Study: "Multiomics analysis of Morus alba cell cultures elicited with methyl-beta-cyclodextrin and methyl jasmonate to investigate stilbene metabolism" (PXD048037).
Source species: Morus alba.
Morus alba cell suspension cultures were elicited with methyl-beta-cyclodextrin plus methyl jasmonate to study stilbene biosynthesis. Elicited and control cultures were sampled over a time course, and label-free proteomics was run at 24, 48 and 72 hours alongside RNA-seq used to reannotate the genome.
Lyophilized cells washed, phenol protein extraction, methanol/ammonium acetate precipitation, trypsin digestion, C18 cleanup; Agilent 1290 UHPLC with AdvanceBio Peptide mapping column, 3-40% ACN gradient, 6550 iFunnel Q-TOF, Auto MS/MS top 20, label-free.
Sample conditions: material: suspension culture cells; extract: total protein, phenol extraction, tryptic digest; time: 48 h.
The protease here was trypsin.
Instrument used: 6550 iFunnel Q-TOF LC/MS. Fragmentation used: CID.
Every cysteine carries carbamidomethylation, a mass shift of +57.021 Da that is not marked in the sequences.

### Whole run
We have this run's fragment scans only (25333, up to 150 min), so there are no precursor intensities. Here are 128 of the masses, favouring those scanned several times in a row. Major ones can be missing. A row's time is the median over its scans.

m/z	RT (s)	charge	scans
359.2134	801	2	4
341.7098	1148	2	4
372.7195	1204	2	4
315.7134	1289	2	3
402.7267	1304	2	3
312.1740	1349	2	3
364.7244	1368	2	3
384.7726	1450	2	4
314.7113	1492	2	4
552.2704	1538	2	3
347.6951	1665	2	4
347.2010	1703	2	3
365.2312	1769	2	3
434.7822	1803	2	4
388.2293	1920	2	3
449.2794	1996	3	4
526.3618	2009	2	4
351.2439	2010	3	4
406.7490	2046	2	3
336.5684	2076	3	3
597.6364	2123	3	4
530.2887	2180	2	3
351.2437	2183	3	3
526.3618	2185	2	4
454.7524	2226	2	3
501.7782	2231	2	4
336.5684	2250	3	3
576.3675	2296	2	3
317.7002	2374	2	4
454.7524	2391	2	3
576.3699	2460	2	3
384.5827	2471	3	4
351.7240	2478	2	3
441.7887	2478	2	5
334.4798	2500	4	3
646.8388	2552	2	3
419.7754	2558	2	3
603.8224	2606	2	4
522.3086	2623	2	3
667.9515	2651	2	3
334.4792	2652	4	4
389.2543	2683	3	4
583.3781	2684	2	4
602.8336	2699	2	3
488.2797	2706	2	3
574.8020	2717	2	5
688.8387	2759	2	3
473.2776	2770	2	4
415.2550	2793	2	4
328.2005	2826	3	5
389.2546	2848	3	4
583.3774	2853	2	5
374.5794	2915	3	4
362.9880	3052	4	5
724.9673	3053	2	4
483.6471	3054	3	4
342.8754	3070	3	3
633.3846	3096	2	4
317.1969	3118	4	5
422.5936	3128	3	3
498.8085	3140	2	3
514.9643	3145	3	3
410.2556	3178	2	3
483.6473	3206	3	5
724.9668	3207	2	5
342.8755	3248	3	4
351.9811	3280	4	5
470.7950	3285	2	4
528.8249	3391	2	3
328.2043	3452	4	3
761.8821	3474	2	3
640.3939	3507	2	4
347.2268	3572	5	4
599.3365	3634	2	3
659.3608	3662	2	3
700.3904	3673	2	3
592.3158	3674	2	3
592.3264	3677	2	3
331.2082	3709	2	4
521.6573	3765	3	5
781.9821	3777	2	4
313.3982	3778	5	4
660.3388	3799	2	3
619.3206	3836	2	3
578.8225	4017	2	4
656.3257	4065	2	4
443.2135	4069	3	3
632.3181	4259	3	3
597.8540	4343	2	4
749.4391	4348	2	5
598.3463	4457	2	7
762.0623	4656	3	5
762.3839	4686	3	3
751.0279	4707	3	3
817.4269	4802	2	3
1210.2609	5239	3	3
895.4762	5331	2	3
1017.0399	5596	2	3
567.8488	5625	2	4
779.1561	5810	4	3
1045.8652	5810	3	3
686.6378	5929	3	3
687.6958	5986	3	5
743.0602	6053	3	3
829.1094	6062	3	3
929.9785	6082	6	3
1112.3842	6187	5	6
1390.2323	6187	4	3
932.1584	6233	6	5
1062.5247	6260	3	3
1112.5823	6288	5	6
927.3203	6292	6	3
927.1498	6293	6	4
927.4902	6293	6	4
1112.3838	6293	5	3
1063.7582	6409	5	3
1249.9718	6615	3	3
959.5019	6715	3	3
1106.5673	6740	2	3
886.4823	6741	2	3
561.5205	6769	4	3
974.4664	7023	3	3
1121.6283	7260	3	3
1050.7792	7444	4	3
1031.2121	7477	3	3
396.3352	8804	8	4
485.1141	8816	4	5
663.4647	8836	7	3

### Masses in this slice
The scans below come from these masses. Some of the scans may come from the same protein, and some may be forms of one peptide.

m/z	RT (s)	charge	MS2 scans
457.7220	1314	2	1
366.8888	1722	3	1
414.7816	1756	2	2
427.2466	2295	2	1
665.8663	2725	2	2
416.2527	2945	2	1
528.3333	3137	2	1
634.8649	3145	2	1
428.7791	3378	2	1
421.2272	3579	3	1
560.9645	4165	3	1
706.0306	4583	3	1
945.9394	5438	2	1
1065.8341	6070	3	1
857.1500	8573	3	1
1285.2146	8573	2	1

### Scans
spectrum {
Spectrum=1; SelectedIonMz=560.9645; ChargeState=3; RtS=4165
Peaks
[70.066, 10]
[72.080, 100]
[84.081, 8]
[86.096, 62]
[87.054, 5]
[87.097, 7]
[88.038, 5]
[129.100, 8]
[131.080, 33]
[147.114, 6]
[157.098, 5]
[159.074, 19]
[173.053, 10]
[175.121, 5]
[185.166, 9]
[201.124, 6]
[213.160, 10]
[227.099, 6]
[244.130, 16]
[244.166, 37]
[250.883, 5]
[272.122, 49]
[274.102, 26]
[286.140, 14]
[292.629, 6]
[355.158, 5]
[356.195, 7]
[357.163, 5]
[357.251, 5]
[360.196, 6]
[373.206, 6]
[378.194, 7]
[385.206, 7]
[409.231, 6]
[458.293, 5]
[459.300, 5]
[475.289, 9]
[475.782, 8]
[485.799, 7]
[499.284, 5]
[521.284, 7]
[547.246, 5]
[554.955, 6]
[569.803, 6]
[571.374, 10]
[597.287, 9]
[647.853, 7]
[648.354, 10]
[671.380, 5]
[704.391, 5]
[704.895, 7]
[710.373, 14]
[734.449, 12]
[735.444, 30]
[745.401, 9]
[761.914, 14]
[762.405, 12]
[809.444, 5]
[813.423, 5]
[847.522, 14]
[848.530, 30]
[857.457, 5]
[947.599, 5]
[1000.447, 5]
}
Ions assigned:
72.080	imm. V
86.096	imm. L/I
131.080	a2
274.102	b3
159.074	b2
710.373	y6
761.914	y14²⁺
286.140	internal DLG
70.066	imm. P
213.160	internal IV
648.354	y12²⁺+i
185.166	internal IV-CO
597.287	y5
129.100	internal GV-CO
647.853	y12²⁺
704.895	y13²⁺+i
554.955	prec-H2O³⁺
201.124	internal SI
409.231	y3
569.803	y10²⁺
175.121	y1
88.038	imm. D
809.444	y7
704.391	y13²⁺
157.098	internal GV
Proposed peptide: SADLGVESIVIGMPHR
Confidence in the match: 99%
Close rivals: n/a
Another precursor seems to contribute: DGVLYITIPK (2+), giving b2 173.053, y2 244.166, b3 272.122, y3 357.251, b4 385.206, y4 458.293, y6 734.449, b7 762.405, y7 847.522

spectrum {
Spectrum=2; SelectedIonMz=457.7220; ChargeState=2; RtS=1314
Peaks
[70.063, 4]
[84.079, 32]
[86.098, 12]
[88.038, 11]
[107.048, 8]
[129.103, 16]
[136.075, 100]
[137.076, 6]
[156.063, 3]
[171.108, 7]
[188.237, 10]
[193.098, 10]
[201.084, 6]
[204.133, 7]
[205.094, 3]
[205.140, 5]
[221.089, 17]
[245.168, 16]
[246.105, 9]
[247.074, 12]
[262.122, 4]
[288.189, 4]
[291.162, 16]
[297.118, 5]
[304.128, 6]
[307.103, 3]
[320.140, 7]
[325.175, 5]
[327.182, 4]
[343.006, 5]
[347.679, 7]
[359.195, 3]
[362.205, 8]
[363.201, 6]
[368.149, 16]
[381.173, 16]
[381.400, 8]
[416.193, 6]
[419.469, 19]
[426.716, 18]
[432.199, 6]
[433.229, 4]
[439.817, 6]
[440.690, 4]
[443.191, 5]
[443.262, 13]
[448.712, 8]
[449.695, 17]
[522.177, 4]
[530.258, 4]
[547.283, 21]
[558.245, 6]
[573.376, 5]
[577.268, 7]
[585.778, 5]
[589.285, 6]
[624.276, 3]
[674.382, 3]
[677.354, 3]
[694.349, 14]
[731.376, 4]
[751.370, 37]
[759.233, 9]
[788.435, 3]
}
Ions assigned:
136.075	imm. Y
751.370	y8
547.283	y6
221.089	b2
129.103	y1-H2O
291.162	y3
694.349	y7
193.098	a2
448.712	prec-H2O²⁺
362.205	y4
204.133	y2
347.679	y7²⁺
137.076	imm. Y+i
530.258	y6-NH3
624.276	b6
Proposed peptide: YGFNAASGK
Confidence in the match: 99%
Close rivals: n/a

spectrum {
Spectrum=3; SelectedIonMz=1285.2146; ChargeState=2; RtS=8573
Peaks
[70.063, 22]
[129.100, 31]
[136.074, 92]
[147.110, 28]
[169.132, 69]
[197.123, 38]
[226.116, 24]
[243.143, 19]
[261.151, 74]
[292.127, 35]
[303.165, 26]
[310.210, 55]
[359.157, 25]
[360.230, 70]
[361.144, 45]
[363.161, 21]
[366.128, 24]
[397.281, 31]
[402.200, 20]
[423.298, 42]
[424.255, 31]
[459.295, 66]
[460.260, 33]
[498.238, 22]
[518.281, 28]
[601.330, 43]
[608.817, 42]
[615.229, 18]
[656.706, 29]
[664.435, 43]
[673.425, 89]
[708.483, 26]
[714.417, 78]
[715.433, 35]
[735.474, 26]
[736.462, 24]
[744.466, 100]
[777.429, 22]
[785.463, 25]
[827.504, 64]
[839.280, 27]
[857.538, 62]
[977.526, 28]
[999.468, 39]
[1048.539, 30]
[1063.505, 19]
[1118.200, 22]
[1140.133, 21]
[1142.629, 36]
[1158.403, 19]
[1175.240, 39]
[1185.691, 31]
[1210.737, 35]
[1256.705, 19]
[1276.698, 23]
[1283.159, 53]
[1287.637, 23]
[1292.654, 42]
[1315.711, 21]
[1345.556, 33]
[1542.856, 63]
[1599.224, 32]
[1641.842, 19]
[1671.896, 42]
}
Ions assigned:
744.466	y7
136.074	imm. Y
673.425	y6
714.417	b7
261.151	y2
360.230	y3
459.295	y4
827.504	b8
1542.856	y14
857.538	y8
601.330	b6
423.298	internal PVLI
1671.896	y15
1142.629	b11
292.127	b3
1185.691	y11
147.110	y1
1276.698	prec-NH3²⁺
70.063	imm. P
1256.705	y23²⁺
1641.842	b15
Proposed peptide: GAYPVLIIAEDIEQEALATLVVNK
Confidence in the match: 99%
Close rivals: n/a

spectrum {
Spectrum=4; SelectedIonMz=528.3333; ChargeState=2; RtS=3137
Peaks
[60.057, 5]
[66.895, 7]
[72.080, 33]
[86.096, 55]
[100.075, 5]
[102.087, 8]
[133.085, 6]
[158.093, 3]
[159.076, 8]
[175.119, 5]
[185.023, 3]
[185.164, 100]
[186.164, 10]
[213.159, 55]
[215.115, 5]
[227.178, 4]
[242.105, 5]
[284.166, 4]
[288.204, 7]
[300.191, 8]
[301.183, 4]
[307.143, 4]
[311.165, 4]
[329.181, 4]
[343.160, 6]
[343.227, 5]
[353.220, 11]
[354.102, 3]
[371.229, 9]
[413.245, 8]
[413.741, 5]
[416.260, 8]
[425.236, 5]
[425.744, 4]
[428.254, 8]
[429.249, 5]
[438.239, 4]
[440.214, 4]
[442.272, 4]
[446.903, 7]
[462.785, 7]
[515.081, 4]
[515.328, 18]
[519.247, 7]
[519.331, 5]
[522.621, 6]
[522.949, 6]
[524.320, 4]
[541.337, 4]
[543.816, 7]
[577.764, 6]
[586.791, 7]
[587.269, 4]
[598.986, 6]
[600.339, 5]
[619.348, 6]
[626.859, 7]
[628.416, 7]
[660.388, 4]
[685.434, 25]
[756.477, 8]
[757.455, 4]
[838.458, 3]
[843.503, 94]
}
Ions assigned:
185.164	a2
843.503	y8
213.159	b2
86.096	imm. L/I
72.080	imm. V
685.434	y6
515.328	y4
353.220	b4-H2O
371.229	b4
756.477	y7
300.191	b3
413.245	y8-H2O²⁺
159.076	internal SA
428.254	b5
416.260	y3
462.785	y9-H2O²⁺
288.204	y2
628.416	y5
413.741	y8-NH3²⁺
175.119	y1
343.227	y6²⁺
519.331	prec-H2O²⁺
329.181	internal SAGI
541.337	b6
158.093	y1-NH3
Proposed peptide: LVSAGIVQIR
Confidence in the match: 99%
Close rivals: n/a

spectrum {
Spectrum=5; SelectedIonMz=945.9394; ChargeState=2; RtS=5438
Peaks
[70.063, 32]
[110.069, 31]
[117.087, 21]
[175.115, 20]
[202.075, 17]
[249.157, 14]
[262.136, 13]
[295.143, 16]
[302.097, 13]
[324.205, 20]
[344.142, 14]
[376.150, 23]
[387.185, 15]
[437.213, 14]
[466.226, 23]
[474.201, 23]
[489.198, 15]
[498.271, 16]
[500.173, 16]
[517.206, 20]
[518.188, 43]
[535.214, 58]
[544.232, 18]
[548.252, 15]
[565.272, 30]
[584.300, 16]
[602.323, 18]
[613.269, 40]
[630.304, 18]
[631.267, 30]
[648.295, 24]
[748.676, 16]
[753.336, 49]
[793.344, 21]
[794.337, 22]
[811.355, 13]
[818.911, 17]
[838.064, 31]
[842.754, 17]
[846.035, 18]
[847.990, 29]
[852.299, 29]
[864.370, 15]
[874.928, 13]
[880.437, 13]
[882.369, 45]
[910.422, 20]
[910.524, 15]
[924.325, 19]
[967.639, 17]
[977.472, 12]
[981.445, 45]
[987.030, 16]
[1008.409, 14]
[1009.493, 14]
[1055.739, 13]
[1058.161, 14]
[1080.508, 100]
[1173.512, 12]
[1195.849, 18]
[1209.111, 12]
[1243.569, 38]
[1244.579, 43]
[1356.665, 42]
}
Ions assigned:
1080.508	y9
535.214	b5
753.336	y6
981.445	y8
882.369	y7
1244.579	y10+i
518.188	b5-NH3
1356.665	y11
1243.569	y10
565.272	y4
631.267	b6-NH3
648.295	b6
794.337	b7-NH3
793.344	b7-H2O
517.206	b5-H2O
910.422	b8
175.115	y1
548.252	y4-NH3
864.370	y7-H2O
1009.493	b9
437.213	y3
811.355	b7
Proposed peptide: SADNFLYVVEGMQFDR
Confidence in the match: 99%
Close rivals: n/a

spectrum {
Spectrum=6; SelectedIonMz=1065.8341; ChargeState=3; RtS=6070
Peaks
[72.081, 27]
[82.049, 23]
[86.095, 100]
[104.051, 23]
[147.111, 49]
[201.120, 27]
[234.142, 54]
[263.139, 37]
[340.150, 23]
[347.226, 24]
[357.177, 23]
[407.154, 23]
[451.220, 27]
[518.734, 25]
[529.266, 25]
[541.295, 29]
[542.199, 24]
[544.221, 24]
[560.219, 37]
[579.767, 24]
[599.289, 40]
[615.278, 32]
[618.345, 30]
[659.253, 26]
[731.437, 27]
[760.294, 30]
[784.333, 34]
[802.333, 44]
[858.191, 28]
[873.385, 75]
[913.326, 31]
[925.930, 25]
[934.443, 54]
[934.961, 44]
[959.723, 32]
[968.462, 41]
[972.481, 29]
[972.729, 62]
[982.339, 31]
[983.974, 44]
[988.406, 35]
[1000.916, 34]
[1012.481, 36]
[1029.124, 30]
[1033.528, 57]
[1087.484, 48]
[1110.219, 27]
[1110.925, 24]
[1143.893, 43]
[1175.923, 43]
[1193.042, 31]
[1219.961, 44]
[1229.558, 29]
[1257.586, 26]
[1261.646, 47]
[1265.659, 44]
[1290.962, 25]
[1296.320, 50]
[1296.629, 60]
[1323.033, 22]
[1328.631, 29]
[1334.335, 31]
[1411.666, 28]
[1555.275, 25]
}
Ions assigned:
86.095	imm. L/I
873.385	b8
1033.528	y10
934.443	y18²⁺
234.142	y2
147.111	y1
1087.484	b10
1261.646	y12
802.333	b7
983.974	y19²⁺
560.219	b5
988.406	b9
784.333	b7-H2O
618.345	y6
1229.558	b12
1328.631	b13
72.081	imm. V
731.437	y7
201.120	a2
925.930	y18-NH3²⁺
347.226	y3
542.199	b5-H2O
357.177	internal ADVA
407.154	internal NYE
104.051	imm. M
340.150	b3-H2O
Proposed peptide: EVEDSELADVAAVSAGNNYEVGNMIAEALSK
Confidence in the match: 90%
Close rivals: n/a

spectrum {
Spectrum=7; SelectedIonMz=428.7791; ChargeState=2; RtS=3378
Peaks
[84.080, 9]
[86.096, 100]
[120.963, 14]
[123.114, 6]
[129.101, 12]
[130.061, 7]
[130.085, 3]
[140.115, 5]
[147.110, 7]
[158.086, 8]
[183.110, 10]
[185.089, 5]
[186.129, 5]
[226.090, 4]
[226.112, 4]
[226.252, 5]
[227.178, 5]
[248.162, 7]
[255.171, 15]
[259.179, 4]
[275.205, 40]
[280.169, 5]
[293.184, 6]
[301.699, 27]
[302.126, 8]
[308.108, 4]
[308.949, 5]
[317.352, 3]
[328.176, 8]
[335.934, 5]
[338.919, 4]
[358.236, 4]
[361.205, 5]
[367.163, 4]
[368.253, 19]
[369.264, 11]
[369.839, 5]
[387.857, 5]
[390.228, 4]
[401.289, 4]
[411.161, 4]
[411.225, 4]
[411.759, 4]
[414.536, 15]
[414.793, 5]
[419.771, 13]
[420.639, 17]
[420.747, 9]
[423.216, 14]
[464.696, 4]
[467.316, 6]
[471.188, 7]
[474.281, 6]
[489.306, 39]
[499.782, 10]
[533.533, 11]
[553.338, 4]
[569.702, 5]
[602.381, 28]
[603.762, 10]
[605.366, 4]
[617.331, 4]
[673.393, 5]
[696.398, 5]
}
Ions assigned:
86.096	imm. L/I
275.205	y2
489.306	y4
602.381	y5
301.699	y5²⁺
368.253	b3
255.171	b2
419.771	prec-H2O²⁺
129.101	y1-H2O
84.080	imm. K-NH3
147.110	y1
467.316	b4
293.184	y5-NH3²⁺
227.178	a2
390.228	y3
358.236	y6²⁺
130.085	y1-NH3
Proposed peptide: [Formyl]-LLLVDKK
Confidence in the match: 85%
Close rivals: another sequence or form, probability 15%

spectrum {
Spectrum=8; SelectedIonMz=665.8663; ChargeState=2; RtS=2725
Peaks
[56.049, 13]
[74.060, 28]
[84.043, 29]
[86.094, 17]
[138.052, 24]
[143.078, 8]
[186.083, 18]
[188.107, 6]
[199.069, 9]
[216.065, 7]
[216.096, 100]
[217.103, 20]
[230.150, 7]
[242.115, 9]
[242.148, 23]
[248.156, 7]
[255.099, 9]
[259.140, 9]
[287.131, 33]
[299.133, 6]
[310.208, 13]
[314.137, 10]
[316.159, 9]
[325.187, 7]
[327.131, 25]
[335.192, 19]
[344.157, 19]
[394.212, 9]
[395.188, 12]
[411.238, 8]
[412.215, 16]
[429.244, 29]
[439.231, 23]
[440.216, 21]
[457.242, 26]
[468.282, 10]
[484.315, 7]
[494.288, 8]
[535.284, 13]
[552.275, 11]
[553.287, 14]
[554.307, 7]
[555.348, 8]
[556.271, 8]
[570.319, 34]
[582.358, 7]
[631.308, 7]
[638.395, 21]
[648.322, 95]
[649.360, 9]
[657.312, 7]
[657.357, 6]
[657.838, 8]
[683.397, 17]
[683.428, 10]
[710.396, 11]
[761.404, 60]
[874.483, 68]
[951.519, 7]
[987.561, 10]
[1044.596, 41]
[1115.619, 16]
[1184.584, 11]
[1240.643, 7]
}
Ions assigned:
216.096	b2
648.322	y6
874.483	y8
761.404	y7
1044.596	y10
570.319	b6
287.131	b3
84.043	imm. E-H2O
429.244	a5
74.060	a1
457.242	b5
327.131	b4-NH3
242.148	internal AGI
439.231	b5-H2O
440.216	b5-NH3
344.157	b4
335.192	y3
683.397	b7
86.094	imm. L/I
1115.619	y11
553.287	b6-NH3
987.561	y9
259.140	a3
199.069	b2-NH3
316.159	a4
494.288	y9²⁺
230.150	y2-H2O
248.156	y2
657.357	prec-NH3²⁺
Proposed peptide: TNAGILLPESSTK
Confidence in the match: 99%
Close rivals: n/a

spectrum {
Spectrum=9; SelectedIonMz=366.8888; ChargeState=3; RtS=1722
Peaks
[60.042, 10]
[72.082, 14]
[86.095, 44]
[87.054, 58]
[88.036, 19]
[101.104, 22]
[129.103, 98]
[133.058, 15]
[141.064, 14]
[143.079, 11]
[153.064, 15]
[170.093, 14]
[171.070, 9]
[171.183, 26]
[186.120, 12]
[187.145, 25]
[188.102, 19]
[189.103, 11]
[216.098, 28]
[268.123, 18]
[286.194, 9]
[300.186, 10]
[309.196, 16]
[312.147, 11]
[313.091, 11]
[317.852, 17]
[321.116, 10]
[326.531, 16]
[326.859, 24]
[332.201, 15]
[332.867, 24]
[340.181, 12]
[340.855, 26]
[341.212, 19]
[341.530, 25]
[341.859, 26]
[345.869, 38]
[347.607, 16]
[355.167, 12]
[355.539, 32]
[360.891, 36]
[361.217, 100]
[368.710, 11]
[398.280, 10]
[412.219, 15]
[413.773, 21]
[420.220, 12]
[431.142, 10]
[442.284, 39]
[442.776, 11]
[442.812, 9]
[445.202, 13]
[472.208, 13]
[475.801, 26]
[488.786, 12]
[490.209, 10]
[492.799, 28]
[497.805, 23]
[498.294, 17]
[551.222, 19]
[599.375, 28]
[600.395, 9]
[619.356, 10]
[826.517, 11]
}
Ions assigned: none made
Proposed peptide: no confident match

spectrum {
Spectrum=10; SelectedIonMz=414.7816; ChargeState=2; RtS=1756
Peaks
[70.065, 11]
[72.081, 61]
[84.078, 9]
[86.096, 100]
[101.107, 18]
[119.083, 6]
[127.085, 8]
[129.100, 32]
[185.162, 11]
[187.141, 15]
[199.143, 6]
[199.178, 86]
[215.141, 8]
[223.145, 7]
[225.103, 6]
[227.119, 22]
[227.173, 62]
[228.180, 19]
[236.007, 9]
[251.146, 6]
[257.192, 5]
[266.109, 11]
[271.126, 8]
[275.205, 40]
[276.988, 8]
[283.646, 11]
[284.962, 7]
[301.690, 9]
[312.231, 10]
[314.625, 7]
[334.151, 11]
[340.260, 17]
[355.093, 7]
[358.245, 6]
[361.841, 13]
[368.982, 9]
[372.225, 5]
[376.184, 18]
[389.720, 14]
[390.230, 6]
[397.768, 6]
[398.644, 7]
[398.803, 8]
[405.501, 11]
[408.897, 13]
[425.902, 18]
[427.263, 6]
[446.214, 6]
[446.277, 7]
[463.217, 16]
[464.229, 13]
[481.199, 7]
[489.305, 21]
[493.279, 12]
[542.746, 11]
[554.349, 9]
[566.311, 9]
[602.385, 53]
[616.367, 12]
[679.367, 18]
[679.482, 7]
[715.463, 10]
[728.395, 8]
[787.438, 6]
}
Against scan 7, this peptide measures about 28.00 Da lighter. Shared peaks include scan 7's y2, y3, y4, y5, y5²⁺ and y6²⁺. Moved by the same mass: scan 7's b2 to 227.173, b3 to 340.260.
Ions assigned:
86.096	imm. L/I
199.178	a2
227.173	b2
72.081	imm. V
602.385	y5
275.205	y2
129.100	y1-H2O
489.305	y4
101.107	imm. K
340.260	b3
715.463	y6
301.690	y5²⁺
554.349	b5
390.230	y3
358.245	y6²⁺
372.225	y3-H2O
Proposed peptide: LLLVDKK
Confidence in the match: 95%
Close rivals: n/a

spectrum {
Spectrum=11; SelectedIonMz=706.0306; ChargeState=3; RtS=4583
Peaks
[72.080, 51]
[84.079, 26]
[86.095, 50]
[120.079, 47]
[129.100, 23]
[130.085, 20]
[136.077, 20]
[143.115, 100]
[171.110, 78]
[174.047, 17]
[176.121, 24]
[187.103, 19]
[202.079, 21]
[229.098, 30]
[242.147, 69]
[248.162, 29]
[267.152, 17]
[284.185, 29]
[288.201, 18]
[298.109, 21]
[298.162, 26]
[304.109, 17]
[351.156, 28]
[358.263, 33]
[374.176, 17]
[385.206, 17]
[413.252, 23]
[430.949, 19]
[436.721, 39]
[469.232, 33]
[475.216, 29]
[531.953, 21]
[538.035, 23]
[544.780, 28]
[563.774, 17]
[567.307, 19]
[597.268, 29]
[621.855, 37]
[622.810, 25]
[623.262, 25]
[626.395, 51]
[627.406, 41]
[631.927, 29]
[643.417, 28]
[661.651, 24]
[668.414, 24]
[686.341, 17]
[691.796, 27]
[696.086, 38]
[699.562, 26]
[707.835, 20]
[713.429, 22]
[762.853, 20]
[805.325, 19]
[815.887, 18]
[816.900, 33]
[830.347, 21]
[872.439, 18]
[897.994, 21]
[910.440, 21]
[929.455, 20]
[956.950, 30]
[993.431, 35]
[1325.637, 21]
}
Ions assigned:
143.115	a2
171.110	b2
242.147	b3
626.395	y5
72.080	imm. V
86.095	imm. L/I
622.810	y11²⁺
713.429	y6
929.455	y17-NH3²⁺
288.201	y2
872.439	b9
815.887	y15²⁺
304.109	internal TDS
563.774	y10-NH3²⁺
686.341	b7
Proposed peptide: GIAMLEASVTDSNNSPLQLR
Confidence in the match: 90%
Close rivals: n/a

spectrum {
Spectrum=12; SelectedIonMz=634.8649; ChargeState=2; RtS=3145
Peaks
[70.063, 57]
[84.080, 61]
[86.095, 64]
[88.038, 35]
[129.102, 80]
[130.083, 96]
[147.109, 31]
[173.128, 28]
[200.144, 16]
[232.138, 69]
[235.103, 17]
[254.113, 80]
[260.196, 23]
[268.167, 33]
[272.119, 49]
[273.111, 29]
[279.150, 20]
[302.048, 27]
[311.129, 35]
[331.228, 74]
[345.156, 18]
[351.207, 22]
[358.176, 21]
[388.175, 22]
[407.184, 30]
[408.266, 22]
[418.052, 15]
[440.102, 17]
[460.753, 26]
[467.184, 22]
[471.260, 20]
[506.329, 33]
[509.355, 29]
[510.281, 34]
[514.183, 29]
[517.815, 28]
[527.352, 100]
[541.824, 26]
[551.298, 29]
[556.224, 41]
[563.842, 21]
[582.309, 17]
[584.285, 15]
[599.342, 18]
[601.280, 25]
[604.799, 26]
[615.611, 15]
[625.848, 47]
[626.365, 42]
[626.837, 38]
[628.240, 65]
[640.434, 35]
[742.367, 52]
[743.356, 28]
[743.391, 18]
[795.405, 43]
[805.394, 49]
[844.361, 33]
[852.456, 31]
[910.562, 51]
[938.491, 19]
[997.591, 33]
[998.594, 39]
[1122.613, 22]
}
Ions assigned:
527.352	y5
130.083	y1-NH3
129.102	y1-H2O
254.113	b2-H2O
331.228	y3
86.095	imm. L/I
84.080	imm. K-NH3
70.063	imm. P
742.367	b7
910.562	y9
272.119	b2
625.848	prec-H2O²⁺
998.594	y10+i
88.038	imm. D
640.434	y6
997.591	y10
147.109	y1
460.753	b9-H2O²⁺
260.196	y2
1122.613	b11
938.491	b9
Proposed peptide: [Formyl]-DKSGNVLPVALK
Confidence in the match: 80%
Close rivals: another sequence or form, probability 20%

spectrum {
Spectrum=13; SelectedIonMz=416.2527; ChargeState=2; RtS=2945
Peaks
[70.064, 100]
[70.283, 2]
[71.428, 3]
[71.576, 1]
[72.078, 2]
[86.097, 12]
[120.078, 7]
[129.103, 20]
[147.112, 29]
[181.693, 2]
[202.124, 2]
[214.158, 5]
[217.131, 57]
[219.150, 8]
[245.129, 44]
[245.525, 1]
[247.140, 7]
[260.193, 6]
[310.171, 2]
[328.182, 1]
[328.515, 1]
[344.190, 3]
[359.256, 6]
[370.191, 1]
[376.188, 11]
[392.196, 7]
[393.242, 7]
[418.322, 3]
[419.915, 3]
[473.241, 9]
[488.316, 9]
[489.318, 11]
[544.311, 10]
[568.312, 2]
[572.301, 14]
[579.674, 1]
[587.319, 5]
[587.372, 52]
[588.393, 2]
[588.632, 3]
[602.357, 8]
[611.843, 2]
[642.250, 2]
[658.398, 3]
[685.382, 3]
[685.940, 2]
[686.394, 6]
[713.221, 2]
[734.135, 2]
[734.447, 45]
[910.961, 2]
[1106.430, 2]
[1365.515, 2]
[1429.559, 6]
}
Ions assigned:
70.064	imm. P
217.131	a2
587.372	y5
734.447	y6
245.129	b2
147.112	y1
572.301	b5
86.097	imm. L/I
544.311	a5
473.241	b4
488.316	y4
120.078	imm. F
359.256	y3
260.193	y2
685.382	b6
344.190	b3
72.078	imm. V
310.171	internal VEV-H2O
328.182	internal VEV
Proposed peptide: PFVEVLK
Confidence in the match: 75%
Close rivals: another sequence or form, probability 25%

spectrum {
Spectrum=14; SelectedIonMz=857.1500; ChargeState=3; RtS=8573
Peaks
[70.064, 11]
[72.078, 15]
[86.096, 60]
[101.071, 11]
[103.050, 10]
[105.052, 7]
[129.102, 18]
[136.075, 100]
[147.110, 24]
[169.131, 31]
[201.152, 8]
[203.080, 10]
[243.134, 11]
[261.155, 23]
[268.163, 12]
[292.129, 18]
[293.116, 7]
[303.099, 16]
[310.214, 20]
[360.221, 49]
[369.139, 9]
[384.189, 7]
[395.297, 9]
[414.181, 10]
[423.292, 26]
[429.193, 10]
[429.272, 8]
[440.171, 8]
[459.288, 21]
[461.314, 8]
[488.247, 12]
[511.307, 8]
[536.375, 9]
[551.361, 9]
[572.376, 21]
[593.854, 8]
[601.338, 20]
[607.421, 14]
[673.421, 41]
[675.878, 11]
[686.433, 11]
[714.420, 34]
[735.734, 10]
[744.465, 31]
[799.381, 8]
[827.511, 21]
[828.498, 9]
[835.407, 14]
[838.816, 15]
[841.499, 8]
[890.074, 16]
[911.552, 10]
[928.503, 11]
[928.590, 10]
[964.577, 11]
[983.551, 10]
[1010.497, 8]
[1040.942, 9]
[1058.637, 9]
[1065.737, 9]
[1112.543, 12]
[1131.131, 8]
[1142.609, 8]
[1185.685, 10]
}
Same neutral mass as scan 3, at another charge and at about the same time. The peaks in common include scan 3's b11, y1, y2, y3, y4, y6, y7 and y11.
Ions assigned:
136.075	imm. Y
86.096	imm. L/I
360.221	y3
673.421	y6
714.420	b7
744.465	y7
147.110	y1
261.155	y2
459.288	y4
572.376	y5
827.511	b8
601.338	b6
310.214	internal PVL
129.102	y1-H2O
292.129	b3
72.078	imm. V
607.421	internal PVLIIA
488.247	b5
101.071	a2
928.503	y17²⁺
70.064	imm. P
243.134	internal IE
928.590	y9
911.552	y9-NH3
1185.685	y11
429.272	y8²⁺
1131.131	y21-NH3²⁺
1142.609	b11
Proposed peptide: GAYPVLIIAEDIEQEALATLVVNK
Confidence in the match: 90%
Close rivals: n/a

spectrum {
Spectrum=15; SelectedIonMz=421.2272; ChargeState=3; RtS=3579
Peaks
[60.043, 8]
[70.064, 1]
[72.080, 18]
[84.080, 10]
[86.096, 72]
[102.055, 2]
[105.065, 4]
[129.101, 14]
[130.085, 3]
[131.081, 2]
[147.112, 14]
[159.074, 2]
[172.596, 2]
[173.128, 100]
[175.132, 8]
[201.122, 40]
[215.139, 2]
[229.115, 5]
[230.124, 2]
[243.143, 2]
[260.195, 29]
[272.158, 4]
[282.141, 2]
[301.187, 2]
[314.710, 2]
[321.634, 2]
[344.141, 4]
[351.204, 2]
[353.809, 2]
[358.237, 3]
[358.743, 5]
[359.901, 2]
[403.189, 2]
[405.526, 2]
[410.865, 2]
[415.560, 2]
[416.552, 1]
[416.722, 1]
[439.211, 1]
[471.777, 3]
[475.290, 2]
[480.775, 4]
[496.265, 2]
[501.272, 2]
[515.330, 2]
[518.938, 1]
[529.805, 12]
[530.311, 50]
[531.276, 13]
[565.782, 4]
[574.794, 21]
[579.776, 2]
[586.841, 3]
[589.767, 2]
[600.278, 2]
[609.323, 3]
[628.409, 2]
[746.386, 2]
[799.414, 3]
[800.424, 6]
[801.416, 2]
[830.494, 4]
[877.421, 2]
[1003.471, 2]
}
Ions assigned:
173.128	a2
86.096	imm. L/I
201.122	b2
574.794	y10²⁺
147.112	y1
129.101	y1-H2O
531.276	y9²⁺
84.080	imm. K-NH3
60.043	imm. S
272.158	b3
565.782	y10-H2O²⁺
609.323	y5
130.085	y1-NH3
131.081	internal SA-CO
159.074	internal SA
746.386	y6
877.421	y7
439.211	y7²⁺
Proposed peptide: LSAIMHSIFDK
Confidence in the match: 99%
Close rivals: n/a

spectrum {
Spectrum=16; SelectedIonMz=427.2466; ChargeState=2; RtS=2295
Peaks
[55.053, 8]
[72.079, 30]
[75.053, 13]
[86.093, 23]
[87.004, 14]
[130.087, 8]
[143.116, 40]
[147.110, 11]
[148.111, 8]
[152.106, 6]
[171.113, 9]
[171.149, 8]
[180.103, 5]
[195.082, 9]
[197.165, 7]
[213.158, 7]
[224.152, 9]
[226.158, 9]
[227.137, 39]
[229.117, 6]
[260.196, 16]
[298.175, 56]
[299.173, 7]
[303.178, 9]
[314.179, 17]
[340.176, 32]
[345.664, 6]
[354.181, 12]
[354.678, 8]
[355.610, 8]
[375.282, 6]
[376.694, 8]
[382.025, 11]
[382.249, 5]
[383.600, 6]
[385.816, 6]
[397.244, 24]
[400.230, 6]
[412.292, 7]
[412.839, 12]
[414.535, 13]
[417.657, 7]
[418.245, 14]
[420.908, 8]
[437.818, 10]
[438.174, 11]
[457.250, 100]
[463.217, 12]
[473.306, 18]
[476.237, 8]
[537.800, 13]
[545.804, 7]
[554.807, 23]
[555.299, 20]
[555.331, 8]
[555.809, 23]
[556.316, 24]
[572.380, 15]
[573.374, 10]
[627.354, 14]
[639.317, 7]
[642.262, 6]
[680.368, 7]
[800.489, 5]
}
Ions assigned:
457.250	y5
298.175	b3
227.137	b2
72.079	imm. V
556.316	y6
397.244	b4
314.179	y7²⁺
627.354	y7
418.245	prec-H2O²⁺
303.178	y3
400.230	y4
Proposed peptide: [Formyl]-VVAVGPGAR
Confidence in the match: 85%
Close rivals: another sequence or form, probability 15%

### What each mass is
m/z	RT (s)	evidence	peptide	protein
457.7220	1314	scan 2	YGFNAASGK	a variant or close relative of RuBisCO large subunit-binding protein subunit beta (W9QWD3)
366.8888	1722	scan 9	not assigned	-
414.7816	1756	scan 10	LLLVDKK	RuBisCO large subunit-binding protein subunit beta (W9QWD3)
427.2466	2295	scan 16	[Formyl]-VVAVGPGAR	Protein groES (W9QG08)
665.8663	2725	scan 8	TNAGILLPESSTK	Protein groES (W9QG08)
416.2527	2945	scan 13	PFVEVLK (uncertain)	-
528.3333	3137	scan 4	LVSAGIVQIR	Heat shock protein STI (W9R4M6)
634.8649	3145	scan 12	[Formyl]-DKSGNVLPVALK (uncertain)	Protein groES (W9QG08), if the peptide is right
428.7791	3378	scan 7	[Formyl]-LLLVDKK	RuBisCO large subunit-binding protein subunit beta (W9QWD3)
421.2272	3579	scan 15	LSAIMHSIFDK	Phospholipase-like protein (W9SLU2)
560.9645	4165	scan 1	SADLGVESIVIGMPHR	2-oxoglutarate dehydrogenase, mitochondrial (W9R2F3)
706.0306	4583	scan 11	GIAMLEASVTDSNNSPLQLR	Mitochondrial fission 1 protein (W9S2K9)
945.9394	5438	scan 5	SADNFLYVVEGMQFDR	a variant or close relative of RuBisCO large subunit-binding protein subunit beta (W9QWD3)
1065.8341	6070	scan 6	EVEDSELADVAAVSAGNNYEVGNMIAEALSK	RuBisCO large subunit-binding protein subunit beta (W9QWD3)
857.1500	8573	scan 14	GAYPVLIIAEDIEQEALATLVVNK	a variant or close relative of RuBisCO large subunit-binding protein subunit beta (W9QWD3)
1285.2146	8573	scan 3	GAYPVLIIAEDIEQEALATLVVNK	a variant or close relative of RuBisCO large subunit-binding protein subunit beta (W9QWD3)

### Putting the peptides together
- Scans 2, 3, 5, 6, 7, 10 and 14: 5 peptides of RuBisCO large subunit-binding protein subunit beta (L484_002945, W9QWD3, Morus notabilis) or of its close relatives.
- Scans 8 and 16: 2 peptides of Protein groES (L484_010016, W9QG08, Morus notabilis). These scans cover residues 24-36 and 42-50 of its 98 residues. Scan 12 may belong here too.